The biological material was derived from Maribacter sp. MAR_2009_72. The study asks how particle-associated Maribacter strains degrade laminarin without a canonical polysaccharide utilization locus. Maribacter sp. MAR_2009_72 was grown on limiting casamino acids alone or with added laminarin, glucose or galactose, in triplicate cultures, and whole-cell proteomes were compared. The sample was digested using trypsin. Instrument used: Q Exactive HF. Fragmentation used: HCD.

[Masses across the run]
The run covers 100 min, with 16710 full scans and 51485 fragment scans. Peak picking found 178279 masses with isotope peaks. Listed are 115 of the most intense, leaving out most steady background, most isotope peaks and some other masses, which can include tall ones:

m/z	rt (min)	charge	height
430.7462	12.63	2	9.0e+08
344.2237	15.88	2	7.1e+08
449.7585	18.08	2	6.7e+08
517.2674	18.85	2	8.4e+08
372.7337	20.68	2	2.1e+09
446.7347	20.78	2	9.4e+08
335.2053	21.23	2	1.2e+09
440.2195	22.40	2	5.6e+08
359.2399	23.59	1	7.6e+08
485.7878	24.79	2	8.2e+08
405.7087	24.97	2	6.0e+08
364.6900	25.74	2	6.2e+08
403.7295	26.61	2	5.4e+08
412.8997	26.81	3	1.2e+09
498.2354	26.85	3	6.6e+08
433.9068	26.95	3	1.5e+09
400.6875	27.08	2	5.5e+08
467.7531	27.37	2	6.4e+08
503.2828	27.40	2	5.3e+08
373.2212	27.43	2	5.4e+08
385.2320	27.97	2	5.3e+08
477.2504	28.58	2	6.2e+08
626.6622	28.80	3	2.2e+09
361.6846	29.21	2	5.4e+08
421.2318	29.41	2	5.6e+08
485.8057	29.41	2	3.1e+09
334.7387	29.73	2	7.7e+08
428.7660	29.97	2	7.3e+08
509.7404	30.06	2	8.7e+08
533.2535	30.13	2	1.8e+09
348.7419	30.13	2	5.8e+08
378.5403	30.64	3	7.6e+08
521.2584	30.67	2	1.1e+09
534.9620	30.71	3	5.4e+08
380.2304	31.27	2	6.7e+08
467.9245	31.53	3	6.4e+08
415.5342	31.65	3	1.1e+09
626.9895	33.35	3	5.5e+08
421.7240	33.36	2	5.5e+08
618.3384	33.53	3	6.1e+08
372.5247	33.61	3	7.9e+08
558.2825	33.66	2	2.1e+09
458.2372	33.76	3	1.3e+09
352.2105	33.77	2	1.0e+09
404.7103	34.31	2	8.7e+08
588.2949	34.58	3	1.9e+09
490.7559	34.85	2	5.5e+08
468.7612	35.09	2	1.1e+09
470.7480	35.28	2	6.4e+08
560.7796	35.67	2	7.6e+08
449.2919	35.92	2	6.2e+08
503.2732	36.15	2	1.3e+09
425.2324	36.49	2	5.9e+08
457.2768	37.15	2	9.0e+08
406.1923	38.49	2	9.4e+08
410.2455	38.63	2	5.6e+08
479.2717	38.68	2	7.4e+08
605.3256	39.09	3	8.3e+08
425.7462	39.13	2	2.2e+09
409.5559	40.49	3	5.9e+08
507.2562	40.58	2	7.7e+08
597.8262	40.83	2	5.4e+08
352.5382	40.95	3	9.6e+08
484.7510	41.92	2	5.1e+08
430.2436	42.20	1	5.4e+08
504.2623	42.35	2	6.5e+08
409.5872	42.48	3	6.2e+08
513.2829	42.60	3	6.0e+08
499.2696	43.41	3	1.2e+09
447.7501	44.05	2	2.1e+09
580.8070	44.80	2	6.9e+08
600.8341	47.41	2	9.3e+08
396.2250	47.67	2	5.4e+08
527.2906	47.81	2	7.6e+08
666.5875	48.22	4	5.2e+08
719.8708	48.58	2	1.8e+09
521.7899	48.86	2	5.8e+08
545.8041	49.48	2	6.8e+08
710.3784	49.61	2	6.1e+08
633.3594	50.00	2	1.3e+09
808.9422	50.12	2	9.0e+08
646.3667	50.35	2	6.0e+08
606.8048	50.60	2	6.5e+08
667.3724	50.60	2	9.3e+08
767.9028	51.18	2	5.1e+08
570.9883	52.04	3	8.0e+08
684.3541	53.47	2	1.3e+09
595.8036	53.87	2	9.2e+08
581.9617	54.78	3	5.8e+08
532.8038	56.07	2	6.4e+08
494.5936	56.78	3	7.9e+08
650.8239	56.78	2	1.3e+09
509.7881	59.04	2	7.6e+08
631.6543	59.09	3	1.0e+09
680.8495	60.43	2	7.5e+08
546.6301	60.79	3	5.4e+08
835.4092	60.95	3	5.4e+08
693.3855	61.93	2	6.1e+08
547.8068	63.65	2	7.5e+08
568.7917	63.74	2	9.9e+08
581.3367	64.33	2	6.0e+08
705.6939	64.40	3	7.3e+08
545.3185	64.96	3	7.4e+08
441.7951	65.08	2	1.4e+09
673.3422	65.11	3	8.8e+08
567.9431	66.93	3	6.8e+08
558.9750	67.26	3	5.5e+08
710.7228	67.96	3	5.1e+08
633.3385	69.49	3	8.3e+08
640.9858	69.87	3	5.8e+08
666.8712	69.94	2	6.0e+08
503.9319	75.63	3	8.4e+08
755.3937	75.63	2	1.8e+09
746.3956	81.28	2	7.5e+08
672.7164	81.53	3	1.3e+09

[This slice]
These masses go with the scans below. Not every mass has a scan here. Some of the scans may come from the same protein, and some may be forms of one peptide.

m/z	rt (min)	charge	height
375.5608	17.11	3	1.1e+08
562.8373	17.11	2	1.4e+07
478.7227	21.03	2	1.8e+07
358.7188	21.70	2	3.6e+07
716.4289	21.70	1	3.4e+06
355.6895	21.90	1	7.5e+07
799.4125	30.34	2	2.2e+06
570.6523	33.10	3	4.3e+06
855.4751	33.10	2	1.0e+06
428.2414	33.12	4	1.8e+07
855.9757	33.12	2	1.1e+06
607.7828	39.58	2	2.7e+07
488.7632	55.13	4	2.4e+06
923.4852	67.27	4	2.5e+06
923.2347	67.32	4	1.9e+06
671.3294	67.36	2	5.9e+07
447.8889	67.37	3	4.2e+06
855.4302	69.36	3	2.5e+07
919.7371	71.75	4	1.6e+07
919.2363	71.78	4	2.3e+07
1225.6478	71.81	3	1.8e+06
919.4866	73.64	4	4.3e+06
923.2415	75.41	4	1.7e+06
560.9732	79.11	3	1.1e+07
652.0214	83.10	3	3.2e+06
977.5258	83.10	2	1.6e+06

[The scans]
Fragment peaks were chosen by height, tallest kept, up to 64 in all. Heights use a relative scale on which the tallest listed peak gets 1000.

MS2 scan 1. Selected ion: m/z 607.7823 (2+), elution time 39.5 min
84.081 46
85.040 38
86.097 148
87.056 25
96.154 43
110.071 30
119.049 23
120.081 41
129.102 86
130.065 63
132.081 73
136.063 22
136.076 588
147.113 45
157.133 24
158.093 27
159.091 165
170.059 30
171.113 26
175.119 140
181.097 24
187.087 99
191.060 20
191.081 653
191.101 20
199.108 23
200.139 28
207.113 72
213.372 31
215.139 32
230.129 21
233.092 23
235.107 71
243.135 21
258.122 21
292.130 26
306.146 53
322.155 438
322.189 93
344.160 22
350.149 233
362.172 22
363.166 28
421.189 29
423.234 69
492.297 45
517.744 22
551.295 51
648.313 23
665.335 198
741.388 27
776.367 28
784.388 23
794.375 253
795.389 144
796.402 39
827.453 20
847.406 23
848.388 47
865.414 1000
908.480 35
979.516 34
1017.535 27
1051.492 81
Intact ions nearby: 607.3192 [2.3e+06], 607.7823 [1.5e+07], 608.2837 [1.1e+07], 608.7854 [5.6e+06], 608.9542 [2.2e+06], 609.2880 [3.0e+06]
Peak identities:
mz,ion
175.12,y1+
322.19,y2+
423.23,y3+
551.30,y4+
665.34,y5+
794.38,y6+
865.41,y7+
1051.49,y8+
350.15,b2+
421.19,b3+
158.09,y1-NH3+
648.31,y5-NH3+
776.37,y6-H2O+
847.41,y7-H2O+
848.39,y7-NH3+
322.16,a2+
230.13,internal-WA-CO
258.12,internal-WA
87.06,immonium N
120.08,immonium F
136.08,immonium Y
159.09,immonium W
First choice: YWAENQTFR
Estimated confidence: 0.99

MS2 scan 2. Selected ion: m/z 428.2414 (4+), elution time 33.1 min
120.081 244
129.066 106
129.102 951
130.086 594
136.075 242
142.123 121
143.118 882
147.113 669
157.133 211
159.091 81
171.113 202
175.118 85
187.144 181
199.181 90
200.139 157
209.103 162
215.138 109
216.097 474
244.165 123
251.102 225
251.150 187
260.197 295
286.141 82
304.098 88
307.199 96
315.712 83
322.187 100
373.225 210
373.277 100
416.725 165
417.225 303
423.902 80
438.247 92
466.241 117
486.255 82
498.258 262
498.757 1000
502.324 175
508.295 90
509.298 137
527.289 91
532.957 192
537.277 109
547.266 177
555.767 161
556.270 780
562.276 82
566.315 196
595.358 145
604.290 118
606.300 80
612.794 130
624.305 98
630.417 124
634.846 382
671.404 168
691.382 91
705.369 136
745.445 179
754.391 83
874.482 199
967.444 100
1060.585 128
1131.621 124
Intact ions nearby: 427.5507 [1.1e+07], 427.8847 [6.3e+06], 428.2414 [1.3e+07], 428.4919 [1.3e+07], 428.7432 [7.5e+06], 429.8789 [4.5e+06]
Peak identities:
mz,ion
147.11,y1+
260.20,y2+
373.28,y3+
187.14,y3++
502.32,y4+
630.42,y5+
315.71,y5++
745.45,y6+
373.23,y6++
874.48,y7+
1060.59,y9+
1131.62,y10+
566.32,y10++
634.85,y11++
691.38,y12++
532.96,y14+++
215.14,b2+
129.10,y1-H2O+
130.09,y1-NH3+
307.20,y5-NH3++
322.19,internal-LHA
466.24,internal-TNLH
486.26,internal-DKEI
First choice: ITNLHASVEDKEILK
Estimated confidence: 0.99

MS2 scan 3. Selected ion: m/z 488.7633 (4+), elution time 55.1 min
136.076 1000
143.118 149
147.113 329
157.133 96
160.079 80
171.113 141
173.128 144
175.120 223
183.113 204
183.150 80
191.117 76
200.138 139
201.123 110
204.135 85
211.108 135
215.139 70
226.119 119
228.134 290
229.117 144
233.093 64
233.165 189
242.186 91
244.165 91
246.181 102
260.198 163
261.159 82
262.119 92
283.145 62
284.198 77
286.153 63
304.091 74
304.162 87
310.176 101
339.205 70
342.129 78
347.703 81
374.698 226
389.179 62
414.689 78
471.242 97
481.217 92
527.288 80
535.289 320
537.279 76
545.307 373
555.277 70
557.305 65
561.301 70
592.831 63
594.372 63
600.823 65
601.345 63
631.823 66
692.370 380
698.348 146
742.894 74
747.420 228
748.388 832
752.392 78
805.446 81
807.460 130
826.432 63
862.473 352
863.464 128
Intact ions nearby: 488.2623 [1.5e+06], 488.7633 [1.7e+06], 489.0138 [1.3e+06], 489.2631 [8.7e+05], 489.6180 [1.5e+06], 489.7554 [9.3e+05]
Peak identities:
mz,ion
147.11,y1+
310.18,y2+
535.29,y4+
698.35,y5+
826.43,y6+
527.29,y8++
600.82,y9++
242.19,b2+
752.39,b6+
211.11,y3-NH3++
555.28,b9-NH3++
389.18,internal-YPQ
136.08,immonium Y
First choice: LKAFEYFLNKYPQYK
Estimated confidence: 0.85
Close rivals: LNAFEYFLKKYPQYK 0.15
The evidence is split between these peptides.

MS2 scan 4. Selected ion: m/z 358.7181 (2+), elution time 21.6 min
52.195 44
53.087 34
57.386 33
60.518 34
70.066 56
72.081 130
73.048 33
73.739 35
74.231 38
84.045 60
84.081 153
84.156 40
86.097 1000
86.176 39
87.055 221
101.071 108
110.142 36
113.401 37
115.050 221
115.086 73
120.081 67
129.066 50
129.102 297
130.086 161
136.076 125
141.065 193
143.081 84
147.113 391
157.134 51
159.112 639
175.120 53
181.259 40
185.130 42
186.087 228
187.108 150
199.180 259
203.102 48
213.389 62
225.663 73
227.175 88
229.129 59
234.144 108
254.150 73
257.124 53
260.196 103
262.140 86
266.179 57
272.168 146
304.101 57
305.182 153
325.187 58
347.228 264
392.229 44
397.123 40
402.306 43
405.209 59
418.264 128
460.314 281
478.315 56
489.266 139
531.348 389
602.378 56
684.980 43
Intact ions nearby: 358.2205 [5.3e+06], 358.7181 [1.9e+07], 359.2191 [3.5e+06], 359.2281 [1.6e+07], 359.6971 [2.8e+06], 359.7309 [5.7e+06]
Peak identities:
mz,ion
147.11,y1+
260.20,y2+
347.23,y3+
460.31,y4+
531.35,y5+
266.18,y5++
115.05,b2+
186.09,b3+
257.12,b4+
129.10,y1-H2O+
130.09,y1-NH3+
87.06,a2+
229.13,a4+
101.07,internal-GA-CO
115.09,internal-AA-CO
129.07,internal-GA
143.08,internal-AA
157.13,internal-AI-CO
185.13,internal-AI
84.08,immonium K-NH3
86.10,immonium L/I
First choice: GGAAISIK
Estimated confidence: 0.99
From: Signal recognition particle protein (ffh, A0ABY0UQI5, Maribacter dokdonensis)

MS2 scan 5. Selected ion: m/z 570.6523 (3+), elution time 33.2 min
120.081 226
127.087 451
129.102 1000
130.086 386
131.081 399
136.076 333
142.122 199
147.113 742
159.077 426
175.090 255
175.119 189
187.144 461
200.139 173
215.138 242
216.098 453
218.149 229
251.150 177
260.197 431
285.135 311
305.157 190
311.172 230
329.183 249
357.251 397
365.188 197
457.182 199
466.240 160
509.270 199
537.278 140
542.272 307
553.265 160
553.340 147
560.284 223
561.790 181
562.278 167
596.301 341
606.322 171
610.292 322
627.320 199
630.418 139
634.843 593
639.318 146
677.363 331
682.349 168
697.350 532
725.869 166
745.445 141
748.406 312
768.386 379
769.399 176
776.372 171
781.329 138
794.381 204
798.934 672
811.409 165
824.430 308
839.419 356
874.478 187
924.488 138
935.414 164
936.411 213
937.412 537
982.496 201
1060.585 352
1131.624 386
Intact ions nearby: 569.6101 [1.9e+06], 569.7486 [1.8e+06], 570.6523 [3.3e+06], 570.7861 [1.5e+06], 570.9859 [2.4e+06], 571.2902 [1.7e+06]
Same neutral mass as scan 2, at another charge and at about the same time. The peaks in common include scan 2's y2+, y3++, y5+, y6+, y7+, y9+, y10+ and y11++.
Peak identities:
mz,ion
147.11,y1+
260.20,y2+
187.14,y3++
630.42,y5+
745.45,y6+
874.48,y7+
1060.59,y9+
1131.62,y10+
634.84,y11++
748.41,y13++
798.93,y14++
215.14,b2+
329.18,b3+
129.10,y1-H2O+
130.09,y1-NH3+
311.17,b3-H2O+
596.30,b11-NH3++
466.24,internal-TNLH
First choice: ITNLHASVEDKEILK
Estimated confidence: 0.99
Probable co-eluting peptide: QAGRVDPSLSGSASQAATSYQAK/4 at m/z 570.79, with y2+ 218.15, y4+ 509.27, b6+ 627.32, y6+ 697.35, y7+ 768.39, b8+ 811.41, b9+ 924.49

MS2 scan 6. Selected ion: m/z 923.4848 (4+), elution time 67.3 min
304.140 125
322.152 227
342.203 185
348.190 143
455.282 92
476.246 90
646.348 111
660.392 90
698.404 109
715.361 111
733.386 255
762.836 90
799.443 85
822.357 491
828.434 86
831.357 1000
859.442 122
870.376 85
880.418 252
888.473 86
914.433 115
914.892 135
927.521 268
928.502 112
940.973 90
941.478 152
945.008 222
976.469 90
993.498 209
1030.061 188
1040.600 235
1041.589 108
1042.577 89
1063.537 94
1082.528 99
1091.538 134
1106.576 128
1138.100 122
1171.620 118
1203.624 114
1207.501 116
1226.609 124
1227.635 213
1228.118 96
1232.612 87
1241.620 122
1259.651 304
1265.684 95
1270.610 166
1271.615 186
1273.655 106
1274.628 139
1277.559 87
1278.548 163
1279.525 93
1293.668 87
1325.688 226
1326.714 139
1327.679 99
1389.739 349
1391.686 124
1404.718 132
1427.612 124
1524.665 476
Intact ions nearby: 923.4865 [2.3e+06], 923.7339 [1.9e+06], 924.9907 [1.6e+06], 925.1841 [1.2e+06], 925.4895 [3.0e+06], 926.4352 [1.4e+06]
Peak identities:
mz,ion
348.19,y4+
476.25,y5+
646.35,y7+
733.39,y8+
880.42,y9+
993.50,y10+
1106.58,y11+
1389.74,y14+
945.01,y19++
698.40,b6+
799.44,b7+
927.52,b8+
1040.60,b9+
715.36,y8-H2O+
976.47,y10-NH3+
1227.64,b11-NH3+
First choice: IVKDELTQLM[Oxidation]GGESEGVNLSGKPSVILM[Oxidation]SGLQGSGK
Estimated confidence: 0.90
From: Signal recognition particle protein (ffh, A0ABY0UQI5, Maribacter dokdonensis)

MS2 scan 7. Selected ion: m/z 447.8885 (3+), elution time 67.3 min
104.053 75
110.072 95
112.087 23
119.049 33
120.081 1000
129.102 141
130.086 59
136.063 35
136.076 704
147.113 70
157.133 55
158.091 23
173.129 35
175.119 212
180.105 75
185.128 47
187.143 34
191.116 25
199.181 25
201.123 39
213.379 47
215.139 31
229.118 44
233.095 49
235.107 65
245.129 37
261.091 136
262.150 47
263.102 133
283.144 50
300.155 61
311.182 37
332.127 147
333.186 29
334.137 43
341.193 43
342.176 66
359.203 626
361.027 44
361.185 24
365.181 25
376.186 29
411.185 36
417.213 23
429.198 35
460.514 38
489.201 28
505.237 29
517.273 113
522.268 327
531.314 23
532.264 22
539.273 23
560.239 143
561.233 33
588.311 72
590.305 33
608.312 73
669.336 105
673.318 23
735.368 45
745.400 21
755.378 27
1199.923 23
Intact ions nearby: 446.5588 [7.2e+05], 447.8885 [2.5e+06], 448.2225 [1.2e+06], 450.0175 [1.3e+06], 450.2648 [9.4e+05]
Peak identities:
mz,ion
175.12,y1+
262.15,y2+
359.20,y3+
180.11,y3++
522.27,y4+
669.34,y5+
261.09,b2+
332.13,b3+
560.24,b5+
673.32,b6+
158.09,y1-NH3+
341.19,y3-H2O+
342.18,y3-NH3+
505.24,y4-NH3+
233.10,a2+
157.13,internal-AI-CO
185.13,internal-AI
201.12,internal-ID-CO
229.12,internal-ID
300.16,internal-AID
376.19,internal-DIF
429.20,internal-EAID
104.05,immonium M
112.09,immonium R-NH3
120.08,immonium F
136.08,immonium Y
First choice: MEAIDIFYPSR
Estimated confidence: 0.99
From: a variant or close relative of Signal recognition particle protein (ffh, A0ABY0UQI5, Maribacter dokdonensis)

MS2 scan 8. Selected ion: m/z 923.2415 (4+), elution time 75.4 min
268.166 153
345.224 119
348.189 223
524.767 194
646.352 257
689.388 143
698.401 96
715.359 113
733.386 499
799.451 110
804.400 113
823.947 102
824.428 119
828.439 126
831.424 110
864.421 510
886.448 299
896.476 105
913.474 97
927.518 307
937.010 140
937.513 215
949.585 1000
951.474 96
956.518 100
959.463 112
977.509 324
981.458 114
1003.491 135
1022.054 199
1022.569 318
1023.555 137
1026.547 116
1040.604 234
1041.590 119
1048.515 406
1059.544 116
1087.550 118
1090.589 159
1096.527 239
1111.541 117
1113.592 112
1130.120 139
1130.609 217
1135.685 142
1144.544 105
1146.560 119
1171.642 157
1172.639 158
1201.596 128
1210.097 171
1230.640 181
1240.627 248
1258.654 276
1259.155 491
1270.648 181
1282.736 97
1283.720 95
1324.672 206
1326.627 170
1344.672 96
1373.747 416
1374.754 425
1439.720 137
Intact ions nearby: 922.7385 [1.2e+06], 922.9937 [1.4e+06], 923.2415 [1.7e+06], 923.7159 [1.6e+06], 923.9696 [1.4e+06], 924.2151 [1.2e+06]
Peak identities:
mz,ion
348.19,y4+
646.35,y7+
733.39,y8+
864.42,y9+
977.51,y10+
1090.59,y11+
1373.75,y14+
937.01,y19++
1022.05,y21++
1130.12,y23++
698.40,b6+
799.45,b7+
927.52,b8+
1040.60,b9+
715.36,y8-H2O+
1171.64,y12-H2O+
1172.64,y12-NH3+
1022.57,b9-H2O+
1023.56,b9-NH3+
937.51,y19++ 13C
1374.75,y14+ 13C
First choice: IVKDELTQLM[Oxidation]GGESEGINLSGKPSVILMSGLQGSGK as its M+1 isotope
Estimated confidence: 0.80
Close rivals: IVKDELTQLM[Oxidation]GGESEGIN[Deamidated]LSGKPSVILMSGLQGSGK 0.10
Deamidation and a 13C precursor both add about 1 Da.
From: a variant or close relative of Signal recognition particle protein (ffh, A0ABY0UQI5, Maribacter dokdonensis)

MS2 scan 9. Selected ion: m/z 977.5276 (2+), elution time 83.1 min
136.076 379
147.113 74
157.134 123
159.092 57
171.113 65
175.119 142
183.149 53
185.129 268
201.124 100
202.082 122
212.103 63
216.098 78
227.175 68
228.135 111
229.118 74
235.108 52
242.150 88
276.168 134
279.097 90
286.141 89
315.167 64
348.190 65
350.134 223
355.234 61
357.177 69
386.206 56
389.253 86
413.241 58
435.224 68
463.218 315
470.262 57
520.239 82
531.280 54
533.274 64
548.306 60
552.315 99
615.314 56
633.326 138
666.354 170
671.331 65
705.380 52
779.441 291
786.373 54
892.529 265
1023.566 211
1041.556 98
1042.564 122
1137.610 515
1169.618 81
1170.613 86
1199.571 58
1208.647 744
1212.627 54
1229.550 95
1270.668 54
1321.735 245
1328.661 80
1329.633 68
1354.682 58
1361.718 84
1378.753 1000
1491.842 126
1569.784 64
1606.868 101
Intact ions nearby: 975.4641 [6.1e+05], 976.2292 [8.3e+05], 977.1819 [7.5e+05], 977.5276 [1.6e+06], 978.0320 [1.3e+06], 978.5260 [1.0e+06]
Peak identities:
mz,ion
175.12,y1+
276.17,y2+
389.25,y3+
552.32,y4+
666.35,y5+
779.44,y6+
892.53,y7+
1023.57,y8+
1137.61,y9+
1208.65,y10+
1321.74,y11+
1378.75,y12+
1491.84,y13+
1606.87,y14+
185.13,b2+
348.19,b3+
463.22,b4+
633.33,b6+
1361.72,y12-NH3+
615.31,b6-H2O+
157.13,a2+
435.22,a4+
171.11,internal-IG
201.12,internal-DI-CO
227.18,internal-IL
228.14,internal-LN
229.12,internal-DI
235.11,internal-AY
242.15,internal-GLA
279.10,internal-YD
286.14,internal-DIG
350.13,internal-AYD
355.23,internal-IGLA
136.08,immonium Y
First choice: IAYDIGLANMILNYITR
Estimated confidence: 0.99
From: Anhydro-N-acetylmuramic acid kinase (SAMN05192545_2003, A0ABY0UJ28, Maribacter dokdonensis)

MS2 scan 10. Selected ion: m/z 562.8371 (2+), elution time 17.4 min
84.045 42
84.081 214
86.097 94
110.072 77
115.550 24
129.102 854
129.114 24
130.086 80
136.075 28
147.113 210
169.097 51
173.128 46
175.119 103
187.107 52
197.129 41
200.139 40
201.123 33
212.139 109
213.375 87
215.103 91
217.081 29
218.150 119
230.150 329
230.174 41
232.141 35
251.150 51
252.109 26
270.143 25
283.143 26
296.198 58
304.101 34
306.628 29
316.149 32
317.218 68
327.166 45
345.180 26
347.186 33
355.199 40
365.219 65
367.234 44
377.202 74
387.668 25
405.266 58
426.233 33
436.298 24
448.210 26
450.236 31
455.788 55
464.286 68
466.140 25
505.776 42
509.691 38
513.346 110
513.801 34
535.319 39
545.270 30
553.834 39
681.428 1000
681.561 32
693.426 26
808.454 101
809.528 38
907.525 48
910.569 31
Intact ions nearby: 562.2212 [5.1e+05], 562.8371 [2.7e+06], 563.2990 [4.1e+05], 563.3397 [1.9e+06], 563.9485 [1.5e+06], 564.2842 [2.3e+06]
Peak identities:
mz,ion
147.11,y1+
218.15,y2+
317.22,y3+
513.35,y5+
681.43,y7+
809.53,y8+
405.27,y8++
910.57,y9+
455.79,y9++
215.10,b2+
316.15,b3+
355.20,b7++
808.45,b8+
907.53,b9+
129.10,y1-H2O+
130.09,y1-NH3+
200.14,y2-H2O+
201.12,y2-NH3+
426.23,b4-H2O+
187.11,a2+
553.83,precursor-H2O++
169.10,internal-PA
197.13,internal-PV
212.14,internal-TK-H2O
217.08,internal-DT
230.15,internal-TK
296.20,internal-PVV
327.17,internal-DTK-H2O
345.18,internal-DTK
365.22,internal-PAPV
367.23,internal-APVV
464.29,internal-PAPVV
84.08,immonium K-NH3
First choice: VDTKPAPVVAK
Estimated confidence: 0.99

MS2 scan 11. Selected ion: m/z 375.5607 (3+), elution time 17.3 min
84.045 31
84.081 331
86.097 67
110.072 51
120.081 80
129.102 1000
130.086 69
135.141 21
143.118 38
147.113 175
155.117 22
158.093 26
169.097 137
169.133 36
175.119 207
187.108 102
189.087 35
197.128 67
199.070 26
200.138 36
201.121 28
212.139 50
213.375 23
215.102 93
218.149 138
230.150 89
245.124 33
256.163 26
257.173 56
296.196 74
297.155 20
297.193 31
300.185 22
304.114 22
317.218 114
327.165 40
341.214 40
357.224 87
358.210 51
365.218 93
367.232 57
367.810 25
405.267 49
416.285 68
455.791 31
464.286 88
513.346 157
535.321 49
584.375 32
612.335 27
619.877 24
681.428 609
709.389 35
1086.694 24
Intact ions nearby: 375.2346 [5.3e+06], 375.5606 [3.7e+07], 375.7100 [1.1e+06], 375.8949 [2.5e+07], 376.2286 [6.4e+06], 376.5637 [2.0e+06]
Same neutral mass as scan 10, in a different charge state and at about the same time. Recurring here: scan 10's b2+, y1+, y2+, y3+, y7+, y8++ and y9++.
Peak identities:
mz,ion
147.11,y1+
218.15,y2+
317.22,y3+
416.29,y4+
257.17,y5++
584.38,y6+
681.43,y7+
341.21,y7++
405.27,y8++
455.79,y9++
215.10,b2+
612.34,b6+
709.39,b7+
129.10,y1-H2O+
130.09,y1-NH3+
200.14,y2-H2O+
201.12,y2-NH3+
187.11,a2+
296.20,internal-PVV
297.19,internal-KPA
365.22,internal-PAPV
367.23,internal-APVV
464.29,internal-PAPVV
535.32,internal-PAPVVA
84.08,immonium K-NH3
First choice: VDTKPAPVVAK
Estimated confidence: 0.99

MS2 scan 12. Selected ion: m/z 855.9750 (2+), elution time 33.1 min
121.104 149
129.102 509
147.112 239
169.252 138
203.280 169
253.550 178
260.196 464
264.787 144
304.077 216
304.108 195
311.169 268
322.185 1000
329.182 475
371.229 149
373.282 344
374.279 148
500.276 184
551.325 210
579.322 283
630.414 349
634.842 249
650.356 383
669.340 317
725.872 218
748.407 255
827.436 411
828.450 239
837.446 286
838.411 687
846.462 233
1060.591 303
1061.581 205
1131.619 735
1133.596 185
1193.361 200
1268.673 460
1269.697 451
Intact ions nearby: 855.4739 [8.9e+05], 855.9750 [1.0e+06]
Peak identities:
mz,ion
147.11,y1+
260.20,y2+
373.28,y3+
630.41,y5+
1060.59,y9+
1131.62,y10+
1268.67,y11+
634.84,y11++
748.41,y13++
329.18,b3+
579.32,b5+
650.36,b6+
669.34,b12++
725.87,b13++
129.10,y1-H2O+
311.17,b3-H2O+
551.33,a5+
846.46,precursor-H2O++
322.19,internal-LHA
371.23,internal-KEI
First choice: ITNLHASVEDKEILK as its M+1 isotope
Estimated confidence: 0.99

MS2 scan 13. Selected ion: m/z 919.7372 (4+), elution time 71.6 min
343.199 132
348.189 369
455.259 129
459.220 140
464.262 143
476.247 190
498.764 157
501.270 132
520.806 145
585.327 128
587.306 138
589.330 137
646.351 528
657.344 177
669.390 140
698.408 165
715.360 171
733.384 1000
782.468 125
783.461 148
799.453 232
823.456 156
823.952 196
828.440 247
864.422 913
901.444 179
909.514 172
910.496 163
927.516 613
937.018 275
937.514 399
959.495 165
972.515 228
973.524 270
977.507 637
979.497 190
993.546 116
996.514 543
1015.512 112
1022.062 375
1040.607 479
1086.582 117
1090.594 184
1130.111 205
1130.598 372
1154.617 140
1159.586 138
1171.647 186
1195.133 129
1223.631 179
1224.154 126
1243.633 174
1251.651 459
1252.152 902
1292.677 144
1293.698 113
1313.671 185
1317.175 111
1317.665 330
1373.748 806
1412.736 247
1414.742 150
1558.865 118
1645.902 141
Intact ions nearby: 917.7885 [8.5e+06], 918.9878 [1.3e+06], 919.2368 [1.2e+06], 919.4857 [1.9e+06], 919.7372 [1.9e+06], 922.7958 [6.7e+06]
Peak identities:
mz,ion
348.19,y4+
476.25,y5+
589.33,y6+
646.35,y7+
733.38,y8+
864.42,y9+
977.51,y10+
1090.59,y11+
1373.75,y14+
1558.87,y16+
1645.90,y17+
823.46,y17++
937.02,y19++
993.55,y20++
1022.06,y21++
1086.58,y22++
1130.11,y23++
1251.65,y26++
1317.18,y27++
585.33,b5+
698.41,b6+
799.45,b7+
927.52,b8+
464.26,b8++
1040.61,b9+
520.81,b9++
1171.65,b10+
1414.74,b13+
459.22,y5-NH3+
715.36,y8-H2O+
959.50,y10-H2O+
909.51,b8-H2O+
910.50,b8-NH3+
455.26,b8-H2O++
1154.62,b10-NH3+
343.20,internal-VKD
823.95,y17++ 13C
937.51,y19++ 13C
1252.15,y26++ 13C
First choice: IVKDELTQLMGGESEGINLSGKPSVILMSGLQGSGK as its M+3 isotope
Estimated confidence: 0.98
From: a variant or close relative of Signal recognition particle protein (ffh, A0ABY0UQI5, Maribacter dokdonensis)

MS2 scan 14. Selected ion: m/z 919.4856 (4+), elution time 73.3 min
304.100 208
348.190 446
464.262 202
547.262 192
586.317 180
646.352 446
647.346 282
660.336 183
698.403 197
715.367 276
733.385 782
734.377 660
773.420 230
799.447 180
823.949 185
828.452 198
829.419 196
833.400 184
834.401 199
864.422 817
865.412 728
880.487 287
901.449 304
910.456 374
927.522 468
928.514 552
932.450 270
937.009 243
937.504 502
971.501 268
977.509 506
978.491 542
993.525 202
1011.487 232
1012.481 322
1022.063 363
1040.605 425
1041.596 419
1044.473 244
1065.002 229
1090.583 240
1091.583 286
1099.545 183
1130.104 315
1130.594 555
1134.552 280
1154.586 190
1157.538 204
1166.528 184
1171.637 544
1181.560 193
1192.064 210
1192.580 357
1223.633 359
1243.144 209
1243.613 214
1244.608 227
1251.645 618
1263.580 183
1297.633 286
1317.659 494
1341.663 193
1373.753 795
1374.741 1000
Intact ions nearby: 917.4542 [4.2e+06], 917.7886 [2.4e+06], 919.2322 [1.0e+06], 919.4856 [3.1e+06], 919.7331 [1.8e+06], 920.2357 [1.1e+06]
Compared with scan 6, the neutral mass is about 16.00 Da lighter. Shared peaks include scan 6's b6+, b7+, b8+, b9+, y4+, y7+ and y8+. Shifted by that mass, divided by the ion's charge: scan 6's y9+ to 864.42, y10+ to 977.51, y11+ to 1090.58, y14+ to 1373.75, y19++ to 937.01.
Peak identities:
mz,ion
348.19,y4+
646.35,y7+
733.39,y8+
864.42,y9+
977.51,y10+
1090.58,y11+
1373.75,y14+
937.01,y19++
698.40,b6+
799.45,b7+
927.52,b8+
464.26,b8++
1040.61,b9+
1243.61,b24++
829.42,b24+++
715.37,y8-H2O+
1171.64,y12-H2O+
928.51,y19-NH3++
937.50,y19++ 13C
1091.58,y11+ 13C
First choice: IVKDELTQLM[Oxidation]GGESEGVNLSGKPSVILMSGLQGSGK
Estimated confidence: 0.90
From: Signal recognition particle protein (ffh, A0ABY0UQI5, Maribacter dokdonensis)

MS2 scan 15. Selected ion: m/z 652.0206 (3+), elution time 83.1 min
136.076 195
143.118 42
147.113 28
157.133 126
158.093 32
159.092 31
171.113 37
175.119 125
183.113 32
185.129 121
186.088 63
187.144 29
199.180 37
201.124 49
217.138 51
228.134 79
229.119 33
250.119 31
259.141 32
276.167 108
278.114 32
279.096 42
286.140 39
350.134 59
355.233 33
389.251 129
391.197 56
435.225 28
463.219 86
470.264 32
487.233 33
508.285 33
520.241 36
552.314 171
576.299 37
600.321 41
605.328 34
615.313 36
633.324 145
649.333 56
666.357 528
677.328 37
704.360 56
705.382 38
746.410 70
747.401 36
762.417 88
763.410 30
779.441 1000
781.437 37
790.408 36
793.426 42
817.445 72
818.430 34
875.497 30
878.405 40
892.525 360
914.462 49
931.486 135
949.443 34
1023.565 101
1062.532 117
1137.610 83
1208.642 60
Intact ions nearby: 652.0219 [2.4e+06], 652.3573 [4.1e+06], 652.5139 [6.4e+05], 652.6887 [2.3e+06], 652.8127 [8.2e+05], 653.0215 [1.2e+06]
The same neutral mass as scan 9, in a different charge state and at about the same time. The peaks in common include that scan's y3+, y4+, y5+, y6+, y7+, y8+, y9+ and y10+.
Peak identities:
mz,ion
175.12,y1+
276.17,y2+
389.25,y3+
552.31,y4+
666.36,y5+
779.44,y6+
892.53,y7+
1023.57,y8+
1137.61,y9+
1208.64,y10+
185.13,b2+
463.22,b4+
576.30,b5+
633.32,b6+
746.41,b7+
817.45,b8+
931.49,b9+
1062.53,b10+
158.09,y1-NH3+
259.14,y2-NH3+
649.33,y5-NH3+
762.42,y6-NH3+
875.50,y7-NH3+
615.31,b6-H2O+
914.46,b9-NH3+
157.13,a2+
435.23,a4+
605.33,a6+
143.12,internal-IG-CO
171.11,internal-IG
186.09,internal-AN
201.12,internal-DI-CO
228.13,internal-LN
229.12,internal-DI
250.12,internal-NY-CO
278.11,internal-NY
279.10,internal-YD
286.14,internal-DIG
350.13,internal-AYD
355.23,internal-IGLA
391.20,internal-LNY
136.08,immonium Y
First choice: IAYDIGLANMILNYITR
Estimated confidence: 0.99
From: Anhydro-N-acetylmuramic acid kinase (SAMN05192545_2003, A0ABY0UJ28, Maribacter dokdonensis)

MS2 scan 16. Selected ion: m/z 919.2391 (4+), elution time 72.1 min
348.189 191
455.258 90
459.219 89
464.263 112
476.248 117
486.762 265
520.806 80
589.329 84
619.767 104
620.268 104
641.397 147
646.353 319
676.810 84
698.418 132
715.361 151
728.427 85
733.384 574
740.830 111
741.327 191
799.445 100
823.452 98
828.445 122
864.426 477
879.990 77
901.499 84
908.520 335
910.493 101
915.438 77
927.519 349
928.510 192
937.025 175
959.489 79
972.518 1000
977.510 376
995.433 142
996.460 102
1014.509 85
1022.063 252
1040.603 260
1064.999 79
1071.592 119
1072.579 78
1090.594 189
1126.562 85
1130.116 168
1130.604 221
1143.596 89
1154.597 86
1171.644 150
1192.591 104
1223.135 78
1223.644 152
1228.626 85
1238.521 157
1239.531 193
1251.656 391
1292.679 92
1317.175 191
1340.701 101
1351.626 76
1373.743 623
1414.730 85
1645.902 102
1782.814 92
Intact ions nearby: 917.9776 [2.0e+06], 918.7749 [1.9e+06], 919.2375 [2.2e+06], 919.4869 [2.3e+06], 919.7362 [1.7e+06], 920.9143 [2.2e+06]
Peak identities:
mz,ion
348.19,y4+
476.25,y5+
589.33,y6+
646.35,y7+
733.38,y8+
864.43,y9+
977.51,y10+
1090.59,y11+
1373.74,y14+
1645.90,y17+
823.45,y17++
879.99,y18++
937.03,y19++
1022.06,y21++
1130.12,y23++
1223.14,y25++
1251.66,y26++
1317.18,y27++
698.42,b6+
927.52,b8+
464.26,b8++
1040.60,b9+
520.81,b9++
1171.64,b10+
1414.73,b13+
1014.51,b19++
459.22,y5-NH3+
959.49,y10-H2O+
1072.58,y11-H2O+
928.51,y19-NH3++
910.49,b8-NH3+
455.26,b8-H2O++
1223.64,y25++ 13C
First choice: IVKDELTQLMGGESEGINLSGKPSVILMSGLQGSGK as its M+1 isotope
Estimated confidence: 0.99
From: a variant or close relative of Signal recognition particle protein (ffh, A0ABY0UQI5, Maribacter dokdonensis)

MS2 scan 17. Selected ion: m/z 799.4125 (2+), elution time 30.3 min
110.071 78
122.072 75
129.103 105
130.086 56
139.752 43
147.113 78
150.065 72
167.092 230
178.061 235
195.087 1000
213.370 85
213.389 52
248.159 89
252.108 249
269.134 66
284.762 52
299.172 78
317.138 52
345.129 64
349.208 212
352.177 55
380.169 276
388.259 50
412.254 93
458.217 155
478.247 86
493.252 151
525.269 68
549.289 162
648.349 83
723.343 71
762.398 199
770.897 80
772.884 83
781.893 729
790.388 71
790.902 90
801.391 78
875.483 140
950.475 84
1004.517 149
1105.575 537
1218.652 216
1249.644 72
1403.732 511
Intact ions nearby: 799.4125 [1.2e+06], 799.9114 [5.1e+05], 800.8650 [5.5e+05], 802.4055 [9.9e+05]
Peak identities:
mz,ion
147.11,y1+
248.16,y2+
349.21,y3+
478.25,y4+
549.29,y5+
648.35,y6+
762.40,y7+
875.48,y8+
1004.52,y9+
1105.58,y10+
1218.65,y11+
1403.73,y13+
770.90,y14++
195.09,b2+
252.11,b3+
380.17,b4+
493.25,b5+
723.34,b7+
950.48,b9+
525.27,b10++
129.10,y1-H2O+
130.09,y1-NH3+
167.09,a2+
790.90,precursor-NH3++
299.17,internal-GQI
110.07,immonium H
First choice: GHGQITEINVAETTK
Estimated confidence: 0.99
From: Signal recognition particle protein (ffh, A0ABY0UQI5, Maribacter dokdonensis)

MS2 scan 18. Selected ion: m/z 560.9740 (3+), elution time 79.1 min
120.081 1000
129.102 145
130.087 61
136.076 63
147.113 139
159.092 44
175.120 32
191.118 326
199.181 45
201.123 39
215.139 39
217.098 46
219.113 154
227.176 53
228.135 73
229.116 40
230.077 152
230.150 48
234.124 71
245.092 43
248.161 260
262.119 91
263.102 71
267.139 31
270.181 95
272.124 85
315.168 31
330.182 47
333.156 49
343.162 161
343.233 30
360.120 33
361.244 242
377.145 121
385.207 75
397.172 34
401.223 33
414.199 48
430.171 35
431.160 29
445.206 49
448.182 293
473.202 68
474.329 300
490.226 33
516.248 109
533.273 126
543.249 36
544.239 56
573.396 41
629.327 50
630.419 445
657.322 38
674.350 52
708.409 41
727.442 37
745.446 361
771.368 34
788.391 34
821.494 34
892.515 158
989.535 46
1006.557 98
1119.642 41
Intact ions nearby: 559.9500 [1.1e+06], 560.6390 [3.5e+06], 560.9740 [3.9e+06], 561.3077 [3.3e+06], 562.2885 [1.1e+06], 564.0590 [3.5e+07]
Peak identities:
mz,ion
147.11,y1+
248.16,y2+
361.24,y3+
474.33,y4+
573.40,y5+
630.42,y6+
745.45,y7+
892.52,y8+
1006.56,y9+
1119.64,y10+
219.11,b2+
333.16,b3+
448.18,b4+
674.35,b6+
788.39,b7+
129.10,y1-H2O+
130.09,y1-NH3+
230.15,y2-H2O+
343.23,y3-H2O+
727.44,y7-H2O+
989.54,y9-NH3+
430.17,b4-H2O+
431.16,b4-NH3+
544.24,b5-NH3+
657.32,b6-NH3+
771.37,b7-NH3+
191.12,a2+
199.18,internal-IL-CO
201.12,internal-DI-CO
215.14,internal-LT
227.18,internal-IL
228.14,internal-LN
229.12,internal-DI
230.08,internal-ND
234.12,internal-FN-CO
262.12,internal-FN
263.10,internal-FD
270.18,internal-GVI
272.12,internal-DGV
343.16,internal-NDI
377.15,internal-FND
385.21,internal-DGVI
120.08,immonium F
First choice: AFNDILNFDGVILTK as its M+1 isotope
Estimated confidence: 0.90
Close rivals: AFNDLLNFDGVILTK as its M+1 isotope 0.05
I/L variants: identical fragment masses.
From: Signal recognition particle protein (ffh, A0ABY0UQI5, Maribacter dokdonensis)

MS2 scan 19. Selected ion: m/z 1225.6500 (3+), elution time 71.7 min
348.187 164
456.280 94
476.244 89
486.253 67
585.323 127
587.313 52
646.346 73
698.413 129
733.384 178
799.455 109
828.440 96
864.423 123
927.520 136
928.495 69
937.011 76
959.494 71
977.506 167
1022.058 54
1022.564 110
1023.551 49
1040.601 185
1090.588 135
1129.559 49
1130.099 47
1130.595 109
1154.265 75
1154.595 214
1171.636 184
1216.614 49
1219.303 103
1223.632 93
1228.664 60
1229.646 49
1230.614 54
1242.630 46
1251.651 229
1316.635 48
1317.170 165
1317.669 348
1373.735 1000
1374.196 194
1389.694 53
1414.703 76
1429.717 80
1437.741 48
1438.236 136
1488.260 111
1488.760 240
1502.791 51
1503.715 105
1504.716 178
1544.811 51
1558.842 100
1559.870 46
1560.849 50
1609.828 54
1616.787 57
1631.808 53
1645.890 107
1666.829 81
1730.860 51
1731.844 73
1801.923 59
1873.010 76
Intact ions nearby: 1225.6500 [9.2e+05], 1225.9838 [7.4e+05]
The same neutral mass as scan 14, at another charge, but 2 min earlier. Recurring here: that scan's y4+, y7+, y8+, y9+, y10+, y11+, y14+ and y19++.
Peak identities:
mz,ion
348.19,y4+
476.24,y5+
646.35,y7+
733.38,y8+
864.42,y9+
977.51,y10+
1090.59,y11+
1373.74,y14+
1558.84,y16+
1645.89,y17+
1873.01,y19+
937.01,y19++
1731.84,y34++
456.28,b4+
585.32,b5+
698.41,b6+
799.46,b7+
927.52,b8+
1040.60,b9+
959.49,y10-H2O+
1171.64,y12-H2O+
928.50,y19-NH3++
1429.72,y29-H2O++
486.25,internal-KDEL
First choice: IVKDELTQLM[Oxidation]GGESEGVNLSGKPSVILMSGLQGSGK
Estimated confidence: 0.90
From: Signal recognition particle protein (ffh, A0ABY0UQI5, Maribacter dokdonensis)

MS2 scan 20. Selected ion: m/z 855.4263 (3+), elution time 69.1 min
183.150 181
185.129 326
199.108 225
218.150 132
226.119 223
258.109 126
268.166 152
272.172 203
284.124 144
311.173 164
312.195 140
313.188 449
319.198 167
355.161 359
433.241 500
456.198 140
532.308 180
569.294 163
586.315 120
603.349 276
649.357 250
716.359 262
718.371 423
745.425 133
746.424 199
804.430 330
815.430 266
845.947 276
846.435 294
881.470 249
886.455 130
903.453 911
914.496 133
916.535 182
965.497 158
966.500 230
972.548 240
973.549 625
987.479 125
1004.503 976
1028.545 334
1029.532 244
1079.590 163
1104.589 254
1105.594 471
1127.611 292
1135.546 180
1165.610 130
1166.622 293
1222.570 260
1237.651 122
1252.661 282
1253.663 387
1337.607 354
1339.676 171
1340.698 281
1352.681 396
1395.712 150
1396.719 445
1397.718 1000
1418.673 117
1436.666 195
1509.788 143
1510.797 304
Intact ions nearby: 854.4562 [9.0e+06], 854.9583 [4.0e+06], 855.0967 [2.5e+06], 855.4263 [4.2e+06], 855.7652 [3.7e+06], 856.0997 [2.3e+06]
Peak identities:
mz,ion
218.15,y2+
319.20,y3+
433.24,y4+
532.31,y5+
603.35,y6+
718.37,y7+
846.44,y8+
903.45,y9+
1004.50,y10+
1135.55,y11+
1222.57,y12+
1337.61,y13+
1436.67,y14+
185.13,b2+
313.19,b3+
881.47,b8+
1028.55,b9+
1127.61,b10+
586.32,y6-NH3+
987.48,y10-NH3+
1418.67,y14-H2O+
355.16,internal-PQE
569.29,internal-PQETL
716.36,internal-PQETLF
First choice: AIQPQETLFVVDSMTGQDAVNTAK as its M+1 isotope
Estimated confidence: 0.90

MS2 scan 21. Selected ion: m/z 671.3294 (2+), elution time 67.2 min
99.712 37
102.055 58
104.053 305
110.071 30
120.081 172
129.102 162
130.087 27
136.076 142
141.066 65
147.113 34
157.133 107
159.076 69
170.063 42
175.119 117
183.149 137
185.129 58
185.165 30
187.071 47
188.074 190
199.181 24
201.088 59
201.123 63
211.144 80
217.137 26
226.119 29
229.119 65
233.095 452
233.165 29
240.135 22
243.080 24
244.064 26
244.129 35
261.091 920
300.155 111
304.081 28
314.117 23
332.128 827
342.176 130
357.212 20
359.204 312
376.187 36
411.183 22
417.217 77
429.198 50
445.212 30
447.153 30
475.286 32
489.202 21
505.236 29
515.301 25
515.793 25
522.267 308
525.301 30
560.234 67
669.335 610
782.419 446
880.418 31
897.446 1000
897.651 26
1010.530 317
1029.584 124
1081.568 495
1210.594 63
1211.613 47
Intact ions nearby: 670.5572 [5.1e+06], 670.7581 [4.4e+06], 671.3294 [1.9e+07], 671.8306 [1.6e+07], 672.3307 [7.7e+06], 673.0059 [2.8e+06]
The same neutral mass as scan 7, in a different charge state and at about the same time. Shared peaks include that scan's b2+, b3+, b5+, y1+, y3+, y4+ and y5+.
Peak identities:
mz,ion
175.12,y1+
359.20,y3+
522.27,y4+
669.34,y5+
782.42,y6+
897.45,y7+
1010.53,y8+
1081.57,y9+
261.09,b2+
332.13,b3+
445.21,b4+
560.23,b5+
342.18,y3-NH3+
505.24,y4-NH3+
880.42,y7-NH3+
243.08,b2-H2O+
314.12,b3-H2O+
233.10,a2+
417.22,a4+
157.13,internal-AI-CO
185.13,internal-AI
201.09,internal-EA
201.12,internal-ID-CO
229.12,internal-ID
300.16,internal-AID
376.19,internal-DIF
429.20,internal-EAID
102.06,immonium E
104.05,immonium M
120.08,immonium F
136.08,immonium Y
First choice: MEAIDIFYPSR
Estimated confidence: 0.99
From: a variant or close relative of Signal recognition particle protein (ffh, A0ABY0UQI5, Maribacter dokdonensis)

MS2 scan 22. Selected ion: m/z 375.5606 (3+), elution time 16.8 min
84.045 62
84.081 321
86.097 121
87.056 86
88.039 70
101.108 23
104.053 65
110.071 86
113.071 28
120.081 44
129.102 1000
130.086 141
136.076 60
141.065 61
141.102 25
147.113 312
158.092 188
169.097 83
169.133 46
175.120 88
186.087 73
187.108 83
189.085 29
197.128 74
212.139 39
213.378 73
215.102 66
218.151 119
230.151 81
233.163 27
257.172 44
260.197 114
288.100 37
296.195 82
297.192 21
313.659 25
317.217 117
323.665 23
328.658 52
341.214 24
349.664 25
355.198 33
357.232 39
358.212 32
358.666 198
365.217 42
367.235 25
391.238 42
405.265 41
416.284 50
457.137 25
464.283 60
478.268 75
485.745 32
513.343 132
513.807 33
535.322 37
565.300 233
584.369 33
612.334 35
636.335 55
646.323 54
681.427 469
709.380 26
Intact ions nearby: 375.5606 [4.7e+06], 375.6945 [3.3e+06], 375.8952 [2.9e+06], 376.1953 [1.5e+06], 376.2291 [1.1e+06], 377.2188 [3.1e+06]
Same precursor as scan 11. Shared peaks include scan 11's y2+, y3+, y4+, y5++, y6+, y7+, y7++ and y8++.
Peak identities:
mz,ion
147.11,y1+
218.15,y2+
317.22,y3+
416.28,y4+
513.34,y5+
257.17,y5++
584.37,y6+
681.43,y7+
341.21,y7++
405.27,y8++
215.10,b2+
612.33,b6+
709.38,b7+
355.20,b7++
129.10,y1-H2O+
130.09,y1-NH3+
187.11,a2+
296.20,internal-PVV
297.19,internal-KPA
365.22,internal-PAPV
367.24,internal-APVV
464.28,internal-PAPVV
535.32,internal-PAPVVA
84.08,immonium K-NH3
88.04,immonium D
101.11,immonium K
First choice: VDTKPAPVVAK
Estimated confidence: 0.99

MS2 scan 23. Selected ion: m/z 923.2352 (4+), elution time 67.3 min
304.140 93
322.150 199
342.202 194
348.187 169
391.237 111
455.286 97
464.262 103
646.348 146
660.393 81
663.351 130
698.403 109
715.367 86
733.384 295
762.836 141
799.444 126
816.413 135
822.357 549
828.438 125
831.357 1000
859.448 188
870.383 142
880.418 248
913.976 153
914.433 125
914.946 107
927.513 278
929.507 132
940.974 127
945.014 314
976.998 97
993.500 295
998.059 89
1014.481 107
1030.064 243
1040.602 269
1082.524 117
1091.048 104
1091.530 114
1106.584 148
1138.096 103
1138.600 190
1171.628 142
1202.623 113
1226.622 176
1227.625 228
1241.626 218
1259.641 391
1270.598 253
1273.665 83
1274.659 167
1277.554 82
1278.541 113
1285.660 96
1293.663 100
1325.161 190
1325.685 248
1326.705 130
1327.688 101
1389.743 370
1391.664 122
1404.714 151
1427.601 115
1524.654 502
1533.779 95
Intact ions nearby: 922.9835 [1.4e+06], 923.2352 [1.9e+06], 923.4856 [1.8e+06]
Peak identities:
mz,ion
348.19,y4+
646.35,y7+
733.38,y8+
880.42,y9+
993.50,y10+
1106.58,y11+
1389.74,y14+
945.01,y19++
1030.06,y21++
1138.10,y23++
1202.62,y24++
1259.64,y26++
1325.16,y27++
698.40,b6+
799.44,b7+
927.51,b8+
464.26,b8++
1040.60,b9+
1171.63,b10+
1285.66,b12+
715.37,y8-H2O+
816.41,y9-CH4SO+
929.51,y10-CH4SO+
1274.66,y13-H2O+
998.06,y21-CH4SO++
1138.60,y23++ 13C
First choice: IVKDELTQLMGGESEGINLSGKPSVILM[Oxidation]SGLQGSGK as its M+1 isotope
Estimated confidence: 0.90
From: a variant or close relative of Signal recognition particle protein (ffh, A0ABY0UQI5, Maribacter dokdonensis)

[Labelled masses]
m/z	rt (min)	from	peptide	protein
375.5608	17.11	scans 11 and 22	VDTKPAPVVAK	-
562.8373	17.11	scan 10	VDTKPAPVVAK	-
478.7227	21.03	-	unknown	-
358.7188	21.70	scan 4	GGAAISIK	ffh
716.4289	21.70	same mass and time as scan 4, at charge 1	GGAAISIK	ffh
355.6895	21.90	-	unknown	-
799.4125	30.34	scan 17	GHGQITEINVAETTK	ffh
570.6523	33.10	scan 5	ITNLHASVEDKEILK	-
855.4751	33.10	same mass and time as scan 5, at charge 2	ITNLHASVEDKEILK	-
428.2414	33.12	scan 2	ITNLHASVEDKEILK	-
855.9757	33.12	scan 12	ITNLHASVEDKEILK as its M+1 isotope	-
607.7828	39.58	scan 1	YWAENQTFR	-
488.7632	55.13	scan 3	LKAFEYFLNKYPQYK	-
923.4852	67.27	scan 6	IVKDELTQLM[Oxidation]GGESEGVNLSGKPSVILM[Oxidation]SGLQGSGK	ffh
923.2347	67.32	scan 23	IVKDELTQLMGGESEGINLSGKPSVILM[Oxidation]SGLQGSGK as its M+1 isotope	a variant or close relative of ffh
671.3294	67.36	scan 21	MEAIDIFYPSR	a variant or close relative of ffh
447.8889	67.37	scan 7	MEAIDIFYPSR	a variant or close relative of ffh
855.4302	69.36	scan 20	AIQPQETLFVVDSMTGQDAVNTAK as its M+1 isotope	-
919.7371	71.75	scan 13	IVKDELTQLMGGESEGINLSGKPSVILMSGLQGSGK as its M+3 isotope	a variant or close relative of ffh
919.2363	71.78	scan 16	IVKDELTQLMGGESEGINLSGKPSVILMSGLQGSGK as its M+1 isotope	a variant or close relative of ffh
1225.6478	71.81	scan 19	IVKDELTQLM[Oxidation]GGESEGVNLSGKPSVILMSGLQGSGK	ffh
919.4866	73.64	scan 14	IVKDELTQLM[Oxidation]GGESEGVNLSGKPSVILMSGLQGSGK	ffh
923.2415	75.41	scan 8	IVKDELTQLM[Oxidation]GGESEGINLSGKPSVILMSGLQGSGK as its M+1 isotope (uncertain)	a variant or close relative of ffh
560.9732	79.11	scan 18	AFNDILNFDGVILTK as its M+1 isotope	ffh
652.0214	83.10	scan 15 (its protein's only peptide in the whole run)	IAYDIGLANMILNYITR	Anhydro-N-acetylmuramic acid kinase (A0ABY0UJ28) (rests on one peptide)
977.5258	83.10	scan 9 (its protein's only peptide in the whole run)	IAYDIGLANMILNYITR	Anhydro-N-acetylmuramic acid kinase (A0ABY0UJ28) (rests on one peptide)

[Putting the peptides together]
- Scans 4, 6, 7, 8, 13, 14, 16, 17, 18, 19, 21 and 23: 6 peptides of Signal recognition particle protein (ffh, A0ABY0UQI5, Maribacter dokdonensis) or of its close relatives.